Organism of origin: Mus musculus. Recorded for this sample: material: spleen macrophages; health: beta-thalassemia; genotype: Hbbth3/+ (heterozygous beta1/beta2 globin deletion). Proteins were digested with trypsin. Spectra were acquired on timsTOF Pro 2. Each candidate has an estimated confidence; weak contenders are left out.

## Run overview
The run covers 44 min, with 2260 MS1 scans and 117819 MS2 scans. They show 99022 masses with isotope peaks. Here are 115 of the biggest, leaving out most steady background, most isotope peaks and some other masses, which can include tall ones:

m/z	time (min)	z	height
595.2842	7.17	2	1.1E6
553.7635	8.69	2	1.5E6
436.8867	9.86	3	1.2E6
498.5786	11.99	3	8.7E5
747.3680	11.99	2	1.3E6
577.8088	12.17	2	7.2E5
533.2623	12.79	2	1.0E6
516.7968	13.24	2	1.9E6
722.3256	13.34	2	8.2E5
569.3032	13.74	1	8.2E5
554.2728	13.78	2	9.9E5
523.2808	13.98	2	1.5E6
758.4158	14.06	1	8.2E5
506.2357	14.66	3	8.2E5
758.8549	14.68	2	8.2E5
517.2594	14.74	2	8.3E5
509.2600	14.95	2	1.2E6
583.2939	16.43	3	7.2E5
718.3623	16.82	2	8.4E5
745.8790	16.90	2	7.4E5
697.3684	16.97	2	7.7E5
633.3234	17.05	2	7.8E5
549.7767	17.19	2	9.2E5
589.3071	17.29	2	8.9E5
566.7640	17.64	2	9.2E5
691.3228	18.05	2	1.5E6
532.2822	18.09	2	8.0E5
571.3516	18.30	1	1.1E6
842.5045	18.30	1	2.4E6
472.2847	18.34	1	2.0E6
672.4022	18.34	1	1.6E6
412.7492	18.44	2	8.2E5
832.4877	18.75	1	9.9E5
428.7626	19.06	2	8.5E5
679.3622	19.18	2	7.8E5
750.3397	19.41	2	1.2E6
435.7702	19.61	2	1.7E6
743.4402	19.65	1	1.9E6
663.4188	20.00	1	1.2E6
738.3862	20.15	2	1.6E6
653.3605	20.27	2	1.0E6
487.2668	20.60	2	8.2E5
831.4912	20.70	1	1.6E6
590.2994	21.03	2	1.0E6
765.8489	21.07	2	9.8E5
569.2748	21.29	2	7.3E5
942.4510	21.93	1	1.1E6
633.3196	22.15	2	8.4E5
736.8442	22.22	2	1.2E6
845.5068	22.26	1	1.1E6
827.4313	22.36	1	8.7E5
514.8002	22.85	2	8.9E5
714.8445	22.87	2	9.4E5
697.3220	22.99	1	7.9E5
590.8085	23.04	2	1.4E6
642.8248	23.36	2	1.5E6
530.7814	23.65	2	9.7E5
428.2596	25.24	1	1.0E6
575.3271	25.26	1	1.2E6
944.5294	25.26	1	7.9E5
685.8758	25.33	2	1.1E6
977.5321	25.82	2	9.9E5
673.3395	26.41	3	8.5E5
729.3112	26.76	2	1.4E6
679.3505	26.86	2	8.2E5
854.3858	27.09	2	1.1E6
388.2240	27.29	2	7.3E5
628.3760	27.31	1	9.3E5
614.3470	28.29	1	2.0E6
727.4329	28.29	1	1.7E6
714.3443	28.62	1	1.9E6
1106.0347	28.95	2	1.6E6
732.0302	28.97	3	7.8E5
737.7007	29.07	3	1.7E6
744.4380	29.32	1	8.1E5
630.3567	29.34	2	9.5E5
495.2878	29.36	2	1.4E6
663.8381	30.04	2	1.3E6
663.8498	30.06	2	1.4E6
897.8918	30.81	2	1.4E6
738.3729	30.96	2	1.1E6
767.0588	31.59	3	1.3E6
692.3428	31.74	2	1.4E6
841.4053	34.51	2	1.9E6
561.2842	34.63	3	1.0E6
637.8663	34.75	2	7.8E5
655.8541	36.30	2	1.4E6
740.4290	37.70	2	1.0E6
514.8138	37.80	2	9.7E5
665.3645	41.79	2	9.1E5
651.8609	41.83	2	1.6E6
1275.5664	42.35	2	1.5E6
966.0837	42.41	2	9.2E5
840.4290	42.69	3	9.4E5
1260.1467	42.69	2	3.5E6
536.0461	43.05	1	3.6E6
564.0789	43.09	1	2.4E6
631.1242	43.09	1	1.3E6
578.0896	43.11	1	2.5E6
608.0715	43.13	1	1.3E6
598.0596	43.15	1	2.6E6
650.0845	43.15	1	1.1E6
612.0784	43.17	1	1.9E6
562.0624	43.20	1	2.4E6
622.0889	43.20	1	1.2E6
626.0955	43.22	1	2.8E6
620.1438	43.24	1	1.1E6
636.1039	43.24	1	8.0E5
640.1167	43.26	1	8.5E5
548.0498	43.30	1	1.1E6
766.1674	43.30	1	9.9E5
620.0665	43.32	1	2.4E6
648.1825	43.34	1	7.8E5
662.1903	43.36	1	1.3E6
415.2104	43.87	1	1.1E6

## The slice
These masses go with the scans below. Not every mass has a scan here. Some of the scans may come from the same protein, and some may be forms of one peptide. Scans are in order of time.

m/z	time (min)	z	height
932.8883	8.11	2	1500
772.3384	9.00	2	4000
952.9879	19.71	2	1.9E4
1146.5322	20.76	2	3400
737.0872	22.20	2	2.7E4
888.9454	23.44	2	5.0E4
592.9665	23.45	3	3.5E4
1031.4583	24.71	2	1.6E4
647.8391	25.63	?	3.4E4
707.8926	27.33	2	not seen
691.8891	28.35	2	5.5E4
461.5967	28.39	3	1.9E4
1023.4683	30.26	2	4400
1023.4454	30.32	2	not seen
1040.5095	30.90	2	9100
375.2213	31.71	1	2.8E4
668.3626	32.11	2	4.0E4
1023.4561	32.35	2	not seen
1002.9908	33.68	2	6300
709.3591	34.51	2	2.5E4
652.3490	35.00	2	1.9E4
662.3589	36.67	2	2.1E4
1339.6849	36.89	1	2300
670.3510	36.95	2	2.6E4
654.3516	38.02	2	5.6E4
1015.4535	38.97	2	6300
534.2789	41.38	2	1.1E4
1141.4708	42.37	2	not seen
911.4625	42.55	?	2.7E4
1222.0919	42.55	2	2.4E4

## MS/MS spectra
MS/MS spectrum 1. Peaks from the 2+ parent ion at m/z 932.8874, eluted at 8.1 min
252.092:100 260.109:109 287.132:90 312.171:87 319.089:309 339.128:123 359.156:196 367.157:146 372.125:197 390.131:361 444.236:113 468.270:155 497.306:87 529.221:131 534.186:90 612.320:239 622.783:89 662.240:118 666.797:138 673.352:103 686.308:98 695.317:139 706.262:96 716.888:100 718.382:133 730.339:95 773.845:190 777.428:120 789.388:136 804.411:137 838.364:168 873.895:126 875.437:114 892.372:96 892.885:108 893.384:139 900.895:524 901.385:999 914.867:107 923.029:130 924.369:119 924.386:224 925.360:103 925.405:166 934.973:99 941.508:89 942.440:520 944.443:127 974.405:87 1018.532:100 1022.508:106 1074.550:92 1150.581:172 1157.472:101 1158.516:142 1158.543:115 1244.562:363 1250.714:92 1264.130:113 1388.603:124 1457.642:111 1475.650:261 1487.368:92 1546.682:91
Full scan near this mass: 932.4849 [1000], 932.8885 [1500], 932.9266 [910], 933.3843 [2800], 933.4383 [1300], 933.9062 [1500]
Ion assignments:
ion	m/z
y4	468.270
y6	612.320
y9	942.440
y12	1244.562
y12^2	622.783
y14	1388.603
y15	1475.650
y16	1546.682
y16^2	773.845
y17^2	838.364
b3	390.131
b5	534.186
y9-NH3	925.405
y15-H2O	1457.642
b3-H2O	372.125
precursor-CH4SO^2	900.895
precursor-NH3^2	924.369
Best candidate: (ac)-M(ox)EASGSSSQSQDSGGVHR
Match confidence: 0.99
Protein: Transmembrane protein 40 (Tmem40, Q4FJU9)

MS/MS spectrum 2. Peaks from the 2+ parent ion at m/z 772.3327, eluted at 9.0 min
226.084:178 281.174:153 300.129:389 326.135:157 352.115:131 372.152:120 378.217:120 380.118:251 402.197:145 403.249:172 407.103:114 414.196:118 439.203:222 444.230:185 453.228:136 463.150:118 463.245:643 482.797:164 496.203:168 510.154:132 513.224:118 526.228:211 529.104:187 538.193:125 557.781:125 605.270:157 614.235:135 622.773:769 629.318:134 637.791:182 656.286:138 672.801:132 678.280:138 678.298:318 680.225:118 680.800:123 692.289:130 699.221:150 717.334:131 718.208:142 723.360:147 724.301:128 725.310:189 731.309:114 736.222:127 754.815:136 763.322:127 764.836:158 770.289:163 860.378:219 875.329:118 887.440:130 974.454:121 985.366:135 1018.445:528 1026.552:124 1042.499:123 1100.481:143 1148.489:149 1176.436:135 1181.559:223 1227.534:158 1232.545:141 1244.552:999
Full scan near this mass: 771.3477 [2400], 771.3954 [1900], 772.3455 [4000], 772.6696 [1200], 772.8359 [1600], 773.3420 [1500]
Ion assignments:
ion	m/z
y4	463.245
y7	860.378
y9	1018.445
y11	1244.552
y11^2	622.773
b3	300.129
b5	526.228
precursor-H2O^2	763.322
Best candidate: GNQPEGTM(ox)SYSTQK
Match confidence: 0.90
Protein: E3 ubiquitin-protein ligase DTX3L (Dtx3l, Q3UIR3)

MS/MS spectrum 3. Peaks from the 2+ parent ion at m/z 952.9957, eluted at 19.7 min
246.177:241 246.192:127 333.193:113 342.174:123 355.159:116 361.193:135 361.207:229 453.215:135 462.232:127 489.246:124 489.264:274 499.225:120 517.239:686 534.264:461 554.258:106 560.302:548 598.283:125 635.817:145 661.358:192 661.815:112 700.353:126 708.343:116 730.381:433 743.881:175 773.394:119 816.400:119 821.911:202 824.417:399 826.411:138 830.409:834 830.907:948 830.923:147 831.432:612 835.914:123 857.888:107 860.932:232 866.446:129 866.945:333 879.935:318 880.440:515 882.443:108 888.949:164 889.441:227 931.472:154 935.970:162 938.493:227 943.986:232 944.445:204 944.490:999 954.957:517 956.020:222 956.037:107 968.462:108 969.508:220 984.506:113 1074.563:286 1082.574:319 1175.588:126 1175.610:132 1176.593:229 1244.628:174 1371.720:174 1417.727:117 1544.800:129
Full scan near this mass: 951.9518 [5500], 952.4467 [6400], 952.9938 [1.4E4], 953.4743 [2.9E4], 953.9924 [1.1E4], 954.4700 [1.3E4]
Ion assignments:
ion	m/z
y2	246.177
y3	361.207
y4	489.264
y5	560.302
y6	661.358
y7	824.417
y9	1074.563
y10	1175.610
y12	1371.720
y16^2	888.949
b5	534.264
b7	730.381
b8	831.432
b11	1244.628
b14	1544.800
b15^2	830.409
b16^2	879.935
y16-NH3^2	880.440
b5-NH3	517.239
b13-NH3^2	700.353
b15-NH3^2	821.911
precursor-H2O^2	943.986
precursor-NH3^2	944.490
b15^2 iso1	830.907
Best candidate: KGSFNPVTHIYTAQDVK
Match confidence: 0.99
Protein: Beta-hexosaminidase subunit alpha (Hexa, P29416)

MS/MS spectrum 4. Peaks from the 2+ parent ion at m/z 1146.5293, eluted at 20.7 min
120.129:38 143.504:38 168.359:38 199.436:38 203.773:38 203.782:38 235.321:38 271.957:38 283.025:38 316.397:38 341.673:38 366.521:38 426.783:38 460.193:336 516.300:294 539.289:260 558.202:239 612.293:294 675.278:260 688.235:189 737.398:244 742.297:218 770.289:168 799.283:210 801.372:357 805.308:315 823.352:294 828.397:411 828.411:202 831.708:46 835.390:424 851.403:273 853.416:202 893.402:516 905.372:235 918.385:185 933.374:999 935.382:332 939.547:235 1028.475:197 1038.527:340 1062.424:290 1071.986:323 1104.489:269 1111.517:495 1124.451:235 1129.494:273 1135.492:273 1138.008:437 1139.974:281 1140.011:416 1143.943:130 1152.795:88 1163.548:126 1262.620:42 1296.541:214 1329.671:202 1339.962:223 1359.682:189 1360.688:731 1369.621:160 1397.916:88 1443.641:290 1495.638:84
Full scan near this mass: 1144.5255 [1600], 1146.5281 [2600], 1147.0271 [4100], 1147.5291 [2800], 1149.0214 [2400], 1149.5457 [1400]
Ion assignments:
ion	m/z
y7	851.403
y11	1163.548
y12	1262.620
y13	1359.682
b9	805.308
b10	933.374
b12	1129.494
y16-H2O^2	828.411
b8-H2O	688.235
a10	905.372
precursor-NH3^2	1138.008
Best candidate: ASGGGEC(cam)SVQPVGPSAPDTYEVK
Match confidence: 0.60
Protein: E3 ubiquitin-protein ligase DTX3L (Dtx3l, Q3UIR3), if the peptide is right

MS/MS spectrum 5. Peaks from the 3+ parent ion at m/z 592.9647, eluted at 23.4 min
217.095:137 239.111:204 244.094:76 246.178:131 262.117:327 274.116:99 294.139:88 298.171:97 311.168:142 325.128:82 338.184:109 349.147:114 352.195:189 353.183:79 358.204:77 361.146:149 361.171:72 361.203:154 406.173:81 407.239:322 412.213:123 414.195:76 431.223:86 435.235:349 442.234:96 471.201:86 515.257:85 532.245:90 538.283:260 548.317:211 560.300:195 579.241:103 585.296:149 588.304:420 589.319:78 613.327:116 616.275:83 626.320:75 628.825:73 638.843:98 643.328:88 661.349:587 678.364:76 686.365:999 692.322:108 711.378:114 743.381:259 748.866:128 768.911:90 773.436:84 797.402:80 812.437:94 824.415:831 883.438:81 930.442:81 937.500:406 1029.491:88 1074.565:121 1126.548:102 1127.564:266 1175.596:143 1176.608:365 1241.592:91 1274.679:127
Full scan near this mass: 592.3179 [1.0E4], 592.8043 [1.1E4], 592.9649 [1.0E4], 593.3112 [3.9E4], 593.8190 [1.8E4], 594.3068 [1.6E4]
Against scan 3, the neutral mass is about 128.10 Da lighter. Shared peaks include that scan's y2, y3, y5, y6, y7, y9 and y10.
Ion assignments:
ion	m/z
y2	246.178
y3	361.203
y5	560.300
y6	661.349
y7	824.415
y8	937.500
y9	1074.565
y10	1175.596
y10^2	588.304
y11	1274.679
y12^2	686.365
y13^2	743.381
b4	406.173
y11-H2O^2	628.825
b3-H2O	274.116
internal TH	239.111
internal QD	244.094
internal FN	262.117
internal NPV	311.168
internal VTH	338.184
internal SFN	349.147
internal THI	352.195
internal AQDV	414.195
internal PVTH	435.235
internal THIY	515.257
internal PVTHI	548.317
internal PVTHIY	711.378
Best candidate: GSFNPVTHIYTAQDVK
Match confidence: 0.99
Protein: Beta-hexosaminidase subunit alpha (Hexa, P29416)

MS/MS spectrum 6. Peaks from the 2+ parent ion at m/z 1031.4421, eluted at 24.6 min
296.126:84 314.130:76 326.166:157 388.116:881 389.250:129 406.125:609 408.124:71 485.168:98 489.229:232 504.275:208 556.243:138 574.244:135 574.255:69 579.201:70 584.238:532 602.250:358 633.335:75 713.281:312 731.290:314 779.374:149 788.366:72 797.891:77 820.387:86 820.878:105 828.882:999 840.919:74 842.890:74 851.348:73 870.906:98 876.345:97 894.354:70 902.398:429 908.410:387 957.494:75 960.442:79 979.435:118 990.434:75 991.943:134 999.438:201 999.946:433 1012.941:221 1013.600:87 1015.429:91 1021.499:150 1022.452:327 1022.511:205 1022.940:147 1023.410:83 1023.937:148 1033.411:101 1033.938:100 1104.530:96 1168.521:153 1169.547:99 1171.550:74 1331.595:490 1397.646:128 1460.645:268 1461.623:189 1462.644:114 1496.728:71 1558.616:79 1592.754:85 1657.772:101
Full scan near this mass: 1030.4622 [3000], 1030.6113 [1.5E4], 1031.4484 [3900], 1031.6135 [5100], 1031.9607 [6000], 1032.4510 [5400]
Ion assignments:
ion	m/z
y3	389.250
y4	504.275
y9	1168.521
y10	1331.595
y11	1460.645
y13^2	828.882
y14^2	902.398
b3	406.125
b5	602.250
b6	731.290
b7	894.354
b12	1558.616
b3-H2O	388.116
b4-H2O	485.168
b5-H2O	584.238
b6-H2O	713.281
b7-H2O	876.345
a5	574.255
precursor-CH4SO^2	999.438
precursor-H2O^2	1022.452
precursor-NH3^2	1022.940
precursor-CH4SO^2 iso1	999.946
Best candidate: EEM(ox)PVEYM(diox)LEMQDITR
Match confidence: 0.25
Lower-ranked matches: EEM(ox)PVEYMLEM(diox)QDITR 0.15
Protein: Beta-hexosaminidase subunit alpha (Hexa, P29416), if the peptide is right

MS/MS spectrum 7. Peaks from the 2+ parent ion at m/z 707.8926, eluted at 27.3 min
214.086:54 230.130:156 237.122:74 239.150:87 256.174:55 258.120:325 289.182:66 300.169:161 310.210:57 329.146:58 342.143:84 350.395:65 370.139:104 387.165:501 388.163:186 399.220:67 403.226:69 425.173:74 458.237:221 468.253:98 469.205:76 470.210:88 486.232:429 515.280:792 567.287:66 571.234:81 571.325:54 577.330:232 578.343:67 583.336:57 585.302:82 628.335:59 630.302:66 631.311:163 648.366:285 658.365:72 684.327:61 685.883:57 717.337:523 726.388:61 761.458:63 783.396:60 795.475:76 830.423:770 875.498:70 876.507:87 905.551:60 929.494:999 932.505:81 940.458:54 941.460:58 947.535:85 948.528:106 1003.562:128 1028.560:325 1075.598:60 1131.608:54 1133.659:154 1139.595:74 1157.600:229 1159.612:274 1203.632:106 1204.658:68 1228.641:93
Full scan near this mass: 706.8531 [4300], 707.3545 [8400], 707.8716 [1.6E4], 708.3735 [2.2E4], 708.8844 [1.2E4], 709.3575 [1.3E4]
Ion assignments:
ion	m/z
y7	947.535
y9	1159.612
y10^2	658.365
b2	256.174
b4	468.253
b7	795.475
b2-NH3	239.150
Best candidate: VRPDTIIQVW(diox)R
Match confidence: 0.35
Protein: Beta-hexosaminidase subunit alpha (Hexa, P29416), if the peptide is right

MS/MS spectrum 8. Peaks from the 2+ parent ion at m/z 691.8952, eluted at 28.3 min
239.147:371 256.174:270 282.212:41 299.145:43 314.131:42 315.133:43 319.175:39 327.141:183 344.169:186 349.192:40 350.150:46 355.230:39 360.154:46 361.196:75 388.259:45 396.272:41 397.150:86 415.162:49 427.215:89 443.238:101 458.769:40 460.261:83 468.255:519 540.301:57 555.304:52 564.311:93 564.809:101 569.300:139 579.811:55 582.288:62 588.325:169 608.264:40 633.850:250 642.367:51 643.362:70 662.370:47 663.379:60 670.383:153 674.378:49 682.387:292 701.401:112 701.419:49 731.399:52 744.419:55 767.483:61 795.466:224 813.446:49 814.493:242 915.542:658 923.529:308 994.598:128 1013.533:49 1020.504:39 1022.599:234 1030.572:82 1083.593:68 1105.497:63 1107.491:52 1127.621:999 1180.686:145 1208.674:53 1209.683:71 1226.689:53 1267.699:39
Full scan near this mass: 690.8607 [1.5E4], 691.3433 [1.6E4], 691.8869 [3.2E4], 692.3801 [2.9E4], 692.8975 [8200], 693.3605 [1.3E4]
Ion assignments:
ion	m/z
y2	361.196
y3	460.261
y4	588.325
y5	701.401
y6	814.493
y7	915.542
y8	1030.572
y9	1127.621
y9^2	564.311
y10^2	642.367
b2	256.174
b4	468.255
b5	569.300
b6	682.387
b7	795.466
b8	923.529
b9	1022.599
b10	1208.674
y2-NH3	344.169
y3-NH3	443.238
y8-NH3	1013.533
y9-H2O^2	555.304
y10-NH3^2	633.850
b2-NH3	239.147
a9	994.598
a10	1180.686
internal IIQ	355.230
internal PDTI	427.215
internal PDTII	540.301
y9^2 iso1	564.809
b10 iso1	1209.683
Best candidate: VRPDTIIQVWR
Match confidence: 0.99
Protein: Beta-hexosaminidase subunit alpha (Hexa, P29416)

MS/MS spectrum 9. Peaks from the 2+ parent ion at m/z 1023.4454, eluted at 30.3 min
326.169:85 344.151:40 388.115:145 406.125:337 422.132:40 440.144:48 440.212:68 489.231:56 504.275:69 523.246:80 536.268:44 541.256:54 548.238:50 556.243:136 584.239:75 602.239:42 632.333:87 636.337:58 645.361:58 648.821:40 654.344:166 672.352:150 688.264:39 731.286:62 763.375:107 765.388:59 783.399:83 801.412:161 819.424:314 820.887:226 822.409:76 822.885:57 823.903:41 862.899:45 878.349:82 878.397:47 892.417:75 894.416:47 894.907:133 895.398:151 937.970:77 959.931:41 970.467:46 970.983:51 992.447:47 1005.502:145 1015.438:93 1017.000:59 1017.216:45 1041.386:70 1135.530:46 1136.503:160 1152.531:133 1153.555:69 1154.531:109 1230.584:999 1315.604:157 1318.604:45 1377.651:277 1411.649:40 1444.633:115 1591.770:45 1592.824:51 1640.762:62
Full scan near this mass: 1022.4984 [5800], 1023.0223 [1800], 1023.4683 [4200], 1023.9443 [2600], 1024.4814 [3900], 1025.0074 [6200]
Ion assignments:
ion	m/z
y4	504.275
y5	632.333
y6	763.375
y7	892.417
y8	1005.502
y9	1152.531
y10	1315.604
y11	1444.633
y13	1640.762
y13^2	820.887
b3	406.125
b5	602.239
b6	731.286
b8	1041.386
b3-H2O	388.115
b5-H2O	584.239
internal PVE	326.169
internal EYM(ox)	440.144
internal PVEY	489.231
Best candidate: EEM(ox)PVEYM(ox)LEMQDITR
Match confidence: 0.99
Protein: Beta-hexosaminidase subunit alpha (Hexa, P29416)

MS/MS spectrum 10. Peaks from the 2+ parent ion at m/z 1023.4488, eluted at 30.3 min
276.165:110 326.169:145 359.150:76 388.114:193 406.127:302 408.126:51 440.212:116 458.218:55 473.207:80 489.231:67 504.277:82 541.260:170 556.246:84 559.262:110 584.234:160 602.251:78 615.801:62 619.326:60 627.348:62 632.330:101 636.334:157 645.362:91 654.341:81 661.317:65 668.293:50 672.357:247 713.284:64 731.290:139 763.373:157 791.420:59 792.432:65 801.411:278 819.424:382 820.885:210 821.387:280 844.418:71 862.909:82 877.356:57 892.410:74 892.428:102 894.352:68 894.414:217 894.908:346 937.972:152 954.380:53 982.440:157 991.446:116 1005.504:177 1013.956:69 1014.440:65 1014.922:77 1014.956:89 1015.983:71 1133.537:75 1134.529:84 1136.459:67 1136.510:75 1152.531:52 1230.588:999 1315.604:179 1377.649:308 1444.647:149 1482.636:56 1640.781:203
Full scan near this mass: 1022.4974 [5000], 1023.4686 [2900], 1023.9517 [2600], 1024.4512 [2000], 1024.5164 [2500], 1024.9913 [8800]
Same precursor as scan 9 and at about the same time. Shared peaks include scan 9's y6, y7, y8, y9, y10, y11, y13 and y13^2.
Ion assignments:
ion	m/z
y2	276.165
y4	504.277
y5	632.330
y6	763.373
y7	892.428
y8	1005.504
y9	1152.531
y10	1315.604
y11	1444.647
y13	1640.781
y13^2	820.885
y14^2	894.414
b3	406.127
b5	602.251
b6	731.290
b7	894.352
y9-H2O	1134.529
b3-H2O	388.114
b5-H2O	584.234
b6-H2O	713.284
b9-H2O	1136.459
precursor-CH4SO^2	991.446
precursor-H2O^2	1014.440
precursor-NH3^2	1014.922
internal PVE	326.169
internal EM(ox)PV	473.207
internal PVEY	489.231
y13^2 iso1	821.387
y14^2 iso1	894.908
Best candidate: EEM(ox)PVEYM(ox)LEMQDITR
Match confidence: 0.99
Protein: Beta-hexosaminidase subunit alpha (Hexa, P29416)

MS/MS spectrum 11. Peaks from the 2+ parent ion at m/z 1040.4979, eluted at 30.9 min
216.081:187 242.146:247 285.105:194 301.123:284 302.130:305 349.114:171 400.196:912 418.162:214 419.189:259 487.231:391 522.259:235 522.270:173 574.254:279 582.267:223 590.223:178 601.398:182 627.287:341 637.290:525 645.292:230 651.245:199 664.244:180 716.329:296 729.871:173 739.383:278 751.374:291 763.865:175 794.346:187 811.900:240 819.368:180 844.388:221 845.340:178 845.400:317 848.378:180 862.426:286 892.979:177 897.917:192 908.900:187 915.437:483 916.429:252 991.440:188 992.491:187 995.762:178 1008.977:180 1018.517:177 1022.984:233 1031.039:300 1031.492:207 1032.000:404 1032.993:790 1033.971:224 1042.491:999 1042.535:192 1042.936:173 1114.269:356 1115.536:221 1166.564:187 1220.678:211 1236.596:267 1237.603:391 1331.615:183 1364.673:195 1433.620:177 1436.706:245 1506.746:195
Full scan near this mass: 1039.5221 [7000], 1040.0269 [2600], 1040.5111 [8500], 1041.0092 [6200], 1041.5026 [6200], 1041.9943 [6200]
Ion assignments:
ion	m/z
y4	522.270
y5	637.290
y11	1236.596
y12	1364.673
y14	1506.746
b3	400.196
b4	487.231
b5	574.254
b6	645.292
b7	716.329
b8	844.388
b9	915.437
b6-H2O	627.287
precursor-H2O^2	1031.492
precursor-NH3^2	1032.000
y11 iso1	1237.603
Best candidate: YHVSSAAQAGC(cam)VVLDEAFR
Match confidence: 0.99
Protein: Beta-hexosaminidase subunit alpha (Hexa, P29416)

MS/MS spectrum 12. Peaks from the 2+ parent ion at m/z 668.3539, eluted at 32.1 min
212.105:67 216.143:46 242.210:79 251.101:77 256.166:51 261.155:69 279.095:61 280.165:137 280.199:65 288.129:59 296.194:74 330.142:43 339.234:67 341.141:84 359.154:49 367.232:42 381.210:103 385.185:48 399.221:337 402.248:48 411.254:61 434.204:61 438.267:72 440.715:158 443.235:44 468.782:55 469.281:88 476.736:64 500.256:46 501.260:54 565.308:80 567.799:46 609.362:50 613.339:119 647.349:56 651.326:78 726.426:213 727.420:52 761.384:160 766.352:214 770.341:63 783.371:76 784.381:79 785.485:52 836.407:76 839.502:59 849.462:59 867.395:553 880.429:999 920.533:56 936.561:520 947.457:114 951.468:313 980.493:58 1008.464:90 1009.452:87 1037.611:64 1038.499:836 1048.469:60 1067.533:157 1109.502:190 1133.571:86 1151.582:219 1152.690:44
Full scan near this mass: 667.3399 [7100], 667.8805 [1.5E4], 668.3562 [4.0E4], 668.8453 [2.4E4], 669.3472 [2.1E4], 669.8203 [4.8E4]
Ion assignments:
ion	m/z
y3	402.248
y4	565.308
y5	783.371
y6	880.429
y6^2	440.715
y7	951.468
y8	1038.499
y9	1151.582
y5-NH3	766.352
y9-H2O	1133.571
b3-H2O	280.199
b4-H2O	367.232
b5-H2O	438.267
Best candidate: ALLSAPW(diox)YLNR
Match confidence: 0.90
Protein: Beta-hexosaminidase subunit alpha (Hexa, P29416)

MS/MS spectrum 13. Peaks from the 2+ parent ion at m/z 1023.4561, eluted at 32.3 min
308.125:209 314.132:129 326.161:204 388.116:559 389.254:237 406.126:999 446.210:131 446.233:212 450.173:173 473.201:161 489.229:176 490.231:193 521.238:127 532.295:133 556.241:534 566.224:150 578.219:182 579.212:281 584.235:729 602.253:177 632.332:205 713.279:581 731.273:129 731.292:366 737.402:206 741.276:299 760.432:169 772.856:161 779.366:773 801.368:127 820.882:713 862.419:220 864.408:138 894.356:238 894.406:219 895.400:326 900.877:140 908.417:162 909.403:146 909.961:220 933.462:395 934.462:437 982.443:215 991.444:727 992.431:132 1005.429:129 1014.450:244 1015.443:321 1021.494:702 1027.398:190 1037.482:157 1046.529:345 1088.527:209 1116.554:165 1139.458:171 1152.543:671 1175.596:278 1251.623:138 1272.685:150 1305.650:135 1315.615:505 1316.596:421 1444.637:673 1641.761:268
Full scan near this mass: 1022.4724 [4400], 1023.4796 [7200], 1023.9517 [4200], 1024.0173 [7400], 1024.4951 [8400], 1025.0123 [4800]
Same precursor as scan 10, but 2 min later. A modification may sit on another residue here, which would move the fragments between the two sites. Shared peaks include that scan's b6, b7, y5, y9, y10, y11, y13^2 and y14^2.
Ion assignments:
ion	m/z
y3	389.254
y5	632.332
y6	779.366
y7	908.417
y8	1021.494
y9	1152.543
y10	1315.615
y11	1444.637
y13^2	820.882
y14^2	894.406
b3	406.126
b5	602.253
b6	731.292
b7	894.356
b3-H2O	388.116
b5-H2O	584.235
b6-H2O	713.279
precursor-CH4SO^2	991.444
precursor-H2O^2	1014.450
Best candidate: EEM(ox)PVEYMLEM(ox)QDITR
Match confidence: 0.90
Protein: Beta-hexosaminidase subunit alpha (Hexa, P29416)

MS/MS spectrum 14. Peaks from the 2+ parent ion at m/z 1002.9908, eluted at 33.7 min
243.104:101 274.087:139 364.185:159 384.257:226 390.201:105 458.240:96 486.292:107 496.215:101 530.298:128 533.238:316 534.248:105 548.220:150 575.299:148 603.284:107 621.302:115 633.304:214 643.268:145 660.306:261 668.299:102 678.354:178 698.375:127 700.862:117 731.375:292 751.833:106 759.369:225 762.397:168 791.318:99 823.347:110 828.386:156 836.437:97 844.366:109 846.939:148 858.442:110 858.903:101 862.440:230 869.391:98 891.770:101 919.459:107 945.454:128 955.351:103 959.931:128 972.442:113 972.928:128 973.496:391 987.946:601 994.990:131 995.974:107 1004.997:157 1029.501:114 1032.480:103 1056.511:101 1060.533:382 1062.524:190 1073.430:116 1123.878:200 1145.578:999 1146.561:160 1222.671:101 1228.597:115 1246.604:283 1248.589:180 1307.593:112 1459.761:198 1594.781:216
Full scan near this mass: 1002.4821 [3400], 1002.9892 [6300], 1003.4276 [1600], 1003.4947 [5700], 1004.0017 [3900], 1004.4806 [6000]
Ion assignments:
ion	m/z
y7	762.397
y9	973.496
y10	1060.533
y11	1246.604
b6	660.306
b7	759.369
b8	945.454
b9	1032.480
y8-H2O	858.442
y11-H2O	1228.597
b6-NH3	643.268
b15-CH4SO	1594.781
a7	731.375
Best candidate: DNLGM(ox)LVWSPNQSLSEAK
Match confidence: 0.90
Protein: REST corepressor 1 (Rcor1, Q8CFE3)

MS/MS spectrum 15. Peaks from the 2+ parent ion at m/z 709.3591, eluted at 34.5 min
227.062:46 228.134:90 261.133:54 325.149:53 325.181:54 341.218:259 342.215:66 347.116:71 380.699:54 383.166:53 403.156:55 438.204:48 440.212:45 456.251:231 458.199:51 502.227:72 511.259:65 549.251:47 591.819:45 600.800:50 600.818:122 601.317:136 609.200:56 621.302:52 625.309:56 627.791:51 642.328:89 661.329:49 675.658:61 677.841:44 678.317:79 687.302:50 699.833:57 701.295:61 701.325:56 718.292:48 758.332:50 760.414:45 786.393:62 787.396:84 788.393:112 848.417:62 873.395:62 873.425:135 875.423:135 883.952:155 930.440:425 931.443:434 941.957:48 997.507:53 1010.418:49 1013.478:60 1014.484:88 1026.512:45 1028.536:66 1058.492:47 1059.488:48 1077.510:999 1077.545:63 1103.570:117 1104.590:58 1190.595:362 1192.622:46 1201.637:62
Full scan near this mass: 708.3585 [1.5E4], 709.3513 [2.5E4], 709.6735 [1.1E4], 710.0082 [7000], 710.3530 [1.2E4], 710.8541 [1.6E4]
Ion assignments:
ion	m/z
y4	456.251
y5	642.328
y7	786.393
y8	873.425
y9	930.440
y10	1077.510
y11	1190.595
b2	228.134
b3	341.218
y5-NH3	625.309
y10-H2O	1059.488
y9 iso1	931.443
Best candidate: NLLFGSGSWPRPS
Match confidence: 0.99
Protein: Beta-hexosaminidase subunit alpha (Hexa, P29416)

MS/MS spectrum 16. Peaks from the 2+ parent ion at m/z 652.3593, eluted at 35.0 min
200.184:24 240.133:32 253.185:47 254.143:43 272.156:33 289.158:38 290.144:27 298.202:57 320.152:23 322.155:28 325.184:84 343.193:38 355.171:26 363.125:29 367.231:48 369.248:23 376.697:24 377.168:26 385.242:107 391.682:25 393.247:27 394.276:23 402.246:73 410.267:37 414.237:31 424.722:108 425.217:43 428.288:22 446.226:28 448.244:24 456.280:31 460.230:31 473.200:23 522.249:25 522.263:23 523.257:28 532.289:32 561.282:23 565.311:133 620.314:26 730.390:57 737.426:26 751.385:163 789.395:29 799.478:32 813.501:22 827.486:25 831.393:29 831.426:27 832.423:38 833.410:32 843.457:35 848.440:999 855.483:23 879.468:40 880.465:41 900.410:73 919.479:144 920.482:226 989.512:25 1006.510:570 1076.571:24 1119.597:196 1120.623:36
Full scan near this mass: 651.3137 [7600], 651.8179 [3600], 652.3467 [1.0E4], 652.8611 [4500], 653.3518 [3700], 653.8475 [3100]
Against scan 12, this peptide measures about 31.99 Da lighter. Recurring here: that scan's y3 and y4. Shifted by that mass, divided by the ion's charge: that scan's y5 to 751.385, y6 to 848.440, y6^2 to 424.722, y7 to 919.479, y8 to 1006.510.
Ion assignments:
ion	m/z
y2	289.158
y3	402.246
y4	565.311
y5	751.385
y6	848.440
y6^2	424.722
y7	919.479
y8	1006.510
y9	1119.597
b4	385.242
b5	456.280
y6-NH3	831.426
b4-H2O	367.231
a5	428.288
Best candidate: ALLSAPWYLNR
Match confidence: 0.99
Protein: Beta-hexosaminidase subunit alpha (Hexa, P29416)

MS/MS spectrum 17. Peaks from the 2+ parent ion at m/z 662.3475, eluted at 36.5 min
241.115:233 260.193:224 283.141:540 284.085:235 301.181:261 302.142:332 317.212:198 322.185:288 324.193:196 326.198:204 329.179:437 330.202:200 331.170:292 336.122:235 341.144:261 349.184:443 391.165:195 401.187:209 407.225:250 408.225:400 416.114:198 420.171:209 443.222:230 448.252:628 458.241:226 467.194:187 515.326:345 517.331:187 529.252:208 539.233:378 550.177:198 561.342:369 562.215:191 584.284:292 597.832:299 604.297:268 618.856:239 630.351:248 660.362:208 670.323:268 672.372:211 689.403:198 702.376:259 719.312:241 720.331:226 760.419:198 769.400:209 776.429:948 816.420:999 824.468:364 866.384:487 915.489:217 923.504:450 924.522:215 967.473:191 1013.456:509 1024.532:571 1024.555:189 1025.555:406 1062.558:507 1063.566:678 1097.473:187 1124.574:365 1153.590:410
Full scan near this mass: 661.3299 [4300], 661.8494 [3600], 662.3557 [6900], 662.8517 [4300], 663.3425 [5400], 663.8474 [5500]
Ion assignments:
ion	m/z
y2	349.184
y3	448.252
y4	561.342
y5	689.403
y6	776.429
y7	923.504
y8	1024.555
y9	1153.590
y5-NH3	672.372
Best candidate: GLETFSQLVW(ox)K
Match confidence: 0.75
Protein: Beta-hexosaminidase subunit alpha (Hexa, P29416), if the peptide is right

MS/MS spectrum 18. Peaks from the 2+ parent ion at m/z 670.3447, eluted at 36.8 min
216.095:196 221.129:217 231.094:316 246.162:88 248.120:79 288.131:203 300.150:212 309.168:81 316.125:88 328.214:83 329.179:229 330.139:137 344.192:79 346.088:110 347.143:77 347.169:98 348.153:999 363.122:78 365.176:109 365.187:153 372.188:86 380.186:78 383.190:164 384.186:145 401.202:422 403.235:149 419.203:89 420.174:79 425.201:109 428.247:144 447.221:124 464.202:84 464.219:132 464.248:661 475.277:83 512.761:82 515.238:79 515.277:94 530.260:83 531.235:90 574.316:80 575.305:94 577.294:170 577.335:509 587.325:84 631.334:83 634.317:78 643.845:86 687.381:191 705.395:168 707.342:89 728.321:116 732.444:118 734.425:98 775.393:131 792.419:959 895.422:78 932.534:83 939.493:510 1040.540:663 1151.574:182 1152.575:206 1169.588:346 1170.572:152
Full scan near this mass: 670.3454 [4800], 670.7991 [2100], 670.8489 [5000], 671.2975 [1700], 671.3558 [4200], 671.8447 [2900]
Ion assignments:
ion	m/z
y2	365.187
y3	464.248
y4	577.335
y5	705.395
y6	792.419
y7	939.493
y8	1040.540
y9	1169.588
b3	300.150
b4	401.202
y2-H2O	347.169
y2-NH3	348.153
y3-NH3	447.221
y6-NH3	775.393
y9-H2O	1151.574
y9-NH3	1152.575
b4-H2O	383.190
b5-H2O	530.260
internal SQL	329.179
internal SQLV	428.247
Best candidate: GLETFSQLVW(diox)K
Match confidence: 0.90
Protein: Beta-hexosaminidase subunit alpha (Hexa, P29416)

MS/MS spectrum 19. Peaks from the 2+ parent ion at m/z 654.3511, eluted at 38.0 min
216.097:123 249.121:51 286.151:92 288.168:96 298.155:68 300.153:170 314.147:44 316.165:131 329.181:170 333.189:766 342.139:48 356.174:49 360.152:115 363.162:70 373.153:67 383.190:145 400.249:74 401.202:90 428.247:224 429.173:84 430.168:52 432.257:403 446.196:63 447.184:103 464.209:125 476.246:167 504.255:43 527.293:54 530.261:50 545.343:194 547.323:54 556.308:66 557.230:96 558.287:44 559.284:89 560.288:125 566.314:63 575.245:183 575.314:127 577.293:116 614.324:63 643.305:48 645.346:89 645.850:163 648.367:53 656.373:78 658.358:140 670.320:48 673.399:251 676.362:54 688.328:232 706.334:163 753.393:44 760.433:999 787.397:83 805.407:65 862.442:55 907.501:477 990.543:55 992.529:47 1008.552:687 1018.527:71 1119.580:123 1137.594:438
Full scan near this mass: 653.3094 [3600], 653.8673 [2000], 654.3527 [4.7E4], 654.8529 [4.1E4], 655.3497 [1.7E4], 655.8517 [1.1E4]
Relative to scan 18, this peptide measures about 31.99 Da lighter. The peaks in common include that scan's b3 and b4. Moved by the same mass: scan 18's y3 to 432.257, y4 to 545.343, y5 to 673.399, y6 to 760.433, y7 to 907.501.
Ion assignments:
ion	m/z
y2	333.189
y3	432.257
y4	545.343
y5	673.399
y6	760.433
y7	907.501
y8	1008.552
y9	1137.594
b3	300.153
b4	401.202
y2-NH3	316.165
y5-NH3	656.373
y8-H2O	990.543
y9-H2O	1119.580
y9-H2O^2	560.288
b4-H2O	383.190
b5-H2O	530.261
precursor-H2O^2	645.346
precursor-NH3^2	645.850
internal SQ	216.097
internal TF	249.121
internal SQL	329.181
internal SQLV	428.247
internal TFSQ	464.209
internal FSQL	476.246
internal QLVW	527.293
Best candidate: GLETFSQLVWK
Match confidence: 0.99
Protein: Beta-hexosaminidase subunit alpha (Hexa, P29416)

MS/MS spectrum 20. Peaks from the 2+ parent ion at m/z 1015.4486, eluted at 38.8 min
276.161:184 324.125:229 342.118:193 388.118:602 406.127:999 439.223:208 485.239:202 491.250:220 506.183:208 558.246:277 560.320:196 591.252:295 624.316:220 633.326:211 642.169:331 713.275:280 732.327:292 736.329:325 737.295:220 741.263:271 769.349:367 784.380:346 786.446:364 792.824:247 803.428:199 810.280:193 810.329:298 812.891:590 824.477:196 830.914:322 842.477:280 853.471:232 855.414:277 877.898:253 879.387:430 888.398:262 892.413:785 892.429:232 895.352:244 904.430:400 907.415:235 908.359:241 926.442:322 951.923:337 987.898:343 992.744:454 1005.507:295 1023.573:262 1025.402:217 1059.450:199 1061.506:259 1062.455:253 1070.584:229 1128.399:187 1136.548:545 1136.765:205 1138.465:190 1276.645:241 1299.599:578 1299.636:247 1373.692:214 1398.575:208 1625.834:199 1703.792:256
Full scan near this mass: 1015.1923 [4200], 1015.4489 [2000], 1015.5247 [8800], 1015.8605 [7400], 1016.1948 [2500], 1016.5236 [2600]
Against scan 9, this peptide measures about 15.99 Da lighter. Recurring here: scan 9's b3, y7 and y8. Moved by the same mass, divided by the ion's charge: scan 9's b8 to 1025.402, y9 to 1136.548, y10 to 1299.599, y13^2 to 812.891.
Ion assignments:
ion	m/z
y2	276.161
y7	892.413
y8	1005.507
y9	1136.548
y10	1299.599
y13^2	812.891
b3	406.127
b8	1025.402
b9	1138.465
b11	1398.575
y14-NH3^2	877.898
b3-H2O	388.118
b6-H2O	713.275
Best candidate: EEM(ox)PVEYMLEMQDITR
Match confidence: 0.90
Protein: Beta-hexosaminidase subunit alpha (Hexa, P29416)

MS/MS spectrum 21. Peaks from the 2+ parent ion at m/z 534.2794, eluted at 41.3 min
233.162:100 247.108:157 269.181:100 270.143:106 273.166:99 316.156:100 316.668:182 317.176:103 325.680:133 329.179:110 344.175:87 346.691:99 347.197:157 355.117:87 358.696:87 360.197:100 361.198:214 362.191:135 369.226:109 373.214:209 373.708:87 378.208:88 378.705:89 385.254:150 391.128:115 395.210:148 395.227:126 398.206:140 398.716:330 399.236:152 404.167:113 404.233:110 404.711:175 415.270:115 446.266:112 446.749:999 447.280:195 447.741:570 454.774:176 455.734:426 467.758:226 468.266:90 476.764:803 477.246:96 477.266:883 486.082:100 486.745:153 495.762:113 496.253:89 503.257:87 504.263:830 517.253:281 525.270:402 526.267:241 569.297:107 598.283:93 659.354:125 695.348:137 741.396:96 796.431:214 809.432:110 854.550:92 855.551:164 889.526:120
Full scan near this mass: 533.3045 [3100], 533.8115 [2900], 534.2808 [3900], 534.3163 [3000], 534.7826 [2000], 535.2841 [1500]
Ion assignments: none
Best candidate: no reliable match

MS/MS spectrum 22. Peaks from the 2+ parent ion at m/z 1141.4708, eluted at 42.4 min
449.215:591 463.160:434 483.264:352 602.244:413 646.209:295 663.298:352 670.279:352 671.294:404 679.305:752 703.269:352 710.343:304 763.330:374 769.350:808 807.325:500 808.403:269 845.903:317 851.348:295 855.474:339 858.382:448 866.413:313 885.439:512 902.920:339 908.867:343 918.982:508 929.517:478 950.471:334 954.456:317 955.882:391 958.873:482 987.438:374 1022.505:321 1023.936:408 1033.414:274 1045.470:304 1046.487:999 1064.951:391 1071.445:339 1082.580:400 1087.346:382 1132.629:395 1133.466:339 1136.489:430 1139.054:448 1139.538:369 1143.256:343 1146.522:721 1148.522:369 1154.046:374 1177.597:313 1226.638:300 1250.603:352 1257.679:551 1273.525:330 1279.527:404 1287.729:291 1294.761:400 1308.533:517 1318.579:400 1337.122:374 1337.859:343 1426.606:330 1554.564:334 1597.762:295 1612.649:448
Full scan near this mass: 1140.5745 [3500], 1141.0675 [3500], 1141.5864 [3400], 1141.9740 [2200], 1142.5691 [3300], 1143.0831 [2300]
Ion assignments:
ion	m/z
y5	670.279
y6	769.350
y8	1045.470
y15^2	958.873
b13	1612.649
b4-H2O	449.215
b6-H2O	679.305
Best candidate: FAFTTEDYDM(ox)FEVC(cam)FESK
Match confidence: 0.60
Protein: Transmembrane emp24 domain-containing protein 10 (Tmed10, Q9D1D4), if the peptide is right

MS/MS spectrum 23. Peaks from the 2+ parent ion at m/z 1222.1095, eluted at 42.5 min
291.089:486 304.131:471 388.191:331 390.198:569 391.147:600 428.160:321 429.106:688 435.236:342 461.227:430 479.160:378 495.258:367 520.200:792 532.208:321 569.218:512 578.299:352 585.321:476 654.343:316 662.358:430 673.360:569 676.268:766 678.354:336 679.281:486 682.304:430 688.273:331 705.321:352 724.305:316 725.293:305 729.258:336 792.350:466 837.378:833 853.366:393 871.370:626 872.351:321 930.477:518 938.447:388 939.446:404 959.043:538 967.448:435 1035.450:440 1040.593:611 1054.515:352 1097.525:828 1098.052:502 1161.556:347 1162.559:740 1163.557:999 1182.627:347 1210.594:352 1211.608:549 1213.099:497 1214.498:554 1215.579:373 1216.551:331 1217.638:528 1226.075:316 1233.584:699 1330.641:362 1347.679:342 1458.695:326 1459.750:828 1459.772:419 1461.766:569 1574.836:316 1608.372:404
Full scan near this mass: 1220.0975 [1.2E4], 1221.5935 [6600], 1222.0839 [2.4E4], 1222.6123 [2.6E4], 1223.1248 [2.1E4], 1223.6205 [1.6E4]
Ion assignments:
ion	m/z
y10	1162.559
y11	1233.584
y13	1459.750
y18^2	1054.515
b6	724.305
b7	871.370
b9	1097.525
b10	1210.594
y11-H2O	1215.579
y11-NH3	1216.551
b7-H2O	853.366
a10	1182.627
precursor-H2O^2	1213.099
y10 iso1	1163.557
Best candidate: FSTC(cam)DLFIIIASEQFSSNHVK
Match confidence: 0.90
Protein: Immunity-related GTPase family M protein 1 (Irgm1, Q60766)

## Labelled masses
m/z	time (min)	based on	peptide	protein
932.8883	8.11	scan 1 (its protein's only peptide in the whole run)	(ac)-M(ox)EASGSSSQSQDSGGVHR	Tmem40 (rests on one peptide)
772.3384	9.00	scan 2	GNQPEGTM(ox)SYSTQK	Dtx3l
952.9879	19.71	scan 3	KGSFNPVTHIYTAQDVK	Hexa
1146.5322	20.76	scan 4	ASGGGEC(cam)SVQPVGPSAPDTYEVK (uncertain)	Dtx3l, if the peptide is right
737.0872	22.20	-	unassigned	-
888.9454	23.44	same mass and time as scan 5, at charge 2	GSFNPVTHIYTAQDVK	Hexa
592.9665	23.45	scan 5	GSFNPVTHIYTAQDVK	Hexa
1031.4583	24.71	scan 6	EEM(ox)PVEYM(diox)LEMQDITR (only a guess)	Hexa, if the peptide is right
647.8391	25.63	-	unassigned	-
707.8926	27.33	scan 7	VRPDTIIQVW(diox)R (only a guess)	Hexa, if the peptide is right
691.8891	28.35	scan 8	VRPDTIIQVWR	Hexa
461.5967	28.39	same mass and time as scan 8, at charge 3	VRPDTIIQVWR	Hexa
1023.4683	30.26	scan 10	EEM(ox)PVEYM(ox)LEMQDITR	Hexa
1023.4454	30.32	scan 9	EEM(ox)PVEYM(ox)LEMQDITR	Hexa
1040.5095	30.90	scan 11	YHVSSAAQAGC(cam)VVLDEAFR	Hexa
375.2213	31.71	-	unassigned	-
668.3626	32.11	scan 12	ALLSAPW(diox)YLNR	Hexa
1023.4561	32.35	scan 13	EEM(ox)PVEYMLEM(ox)QDITR	Hexa
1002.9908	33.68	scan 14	DNLGM(ox)LVWSPNQSLSEAK	Rcor1
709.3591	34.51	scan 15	NLLFGSGSWPRPS	Hexa
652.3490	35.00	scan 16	ALLSAPWYLNR	Hexa
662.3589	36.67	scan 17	GLETFSQLVW(ox)K (uncertain)	Hexa, if the peptide is right
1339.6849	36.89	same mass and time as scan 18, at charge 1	GLETFSQLVW(diox)K	Hexa
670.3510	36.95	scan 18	GLETFSQLVW(diox)K	Hexa
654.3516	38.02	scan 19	GLETFSQLVWK	Hexa
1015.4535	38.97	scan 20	EEM(ox)PVEYMLEMQDITR	Hexa
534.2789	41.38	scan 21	unassigned	-
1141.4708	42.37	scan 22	FAFTTEDYDM(ox)FEVC(cam)FESK (uncertain)	Tmed10, if the peptide is right
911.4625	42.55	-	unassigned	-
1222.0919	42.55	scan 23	FSTC(cam)DLFIIIASEQFSSNHVK	Irgm1

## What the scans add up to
- Scans 3, 5, 8, 9, 10, 11, 12, 13, 15, 16, 18, 19 and 20: 8 peptides of Beta-hexosaminidase subunit alpha (Hexa, P29416). These scans cover residues 48-66, 70-82, 138-148, 224-240, 382-408 and 413-423 of its 528 residues. Scans 6, 7 and 17 may belong here too.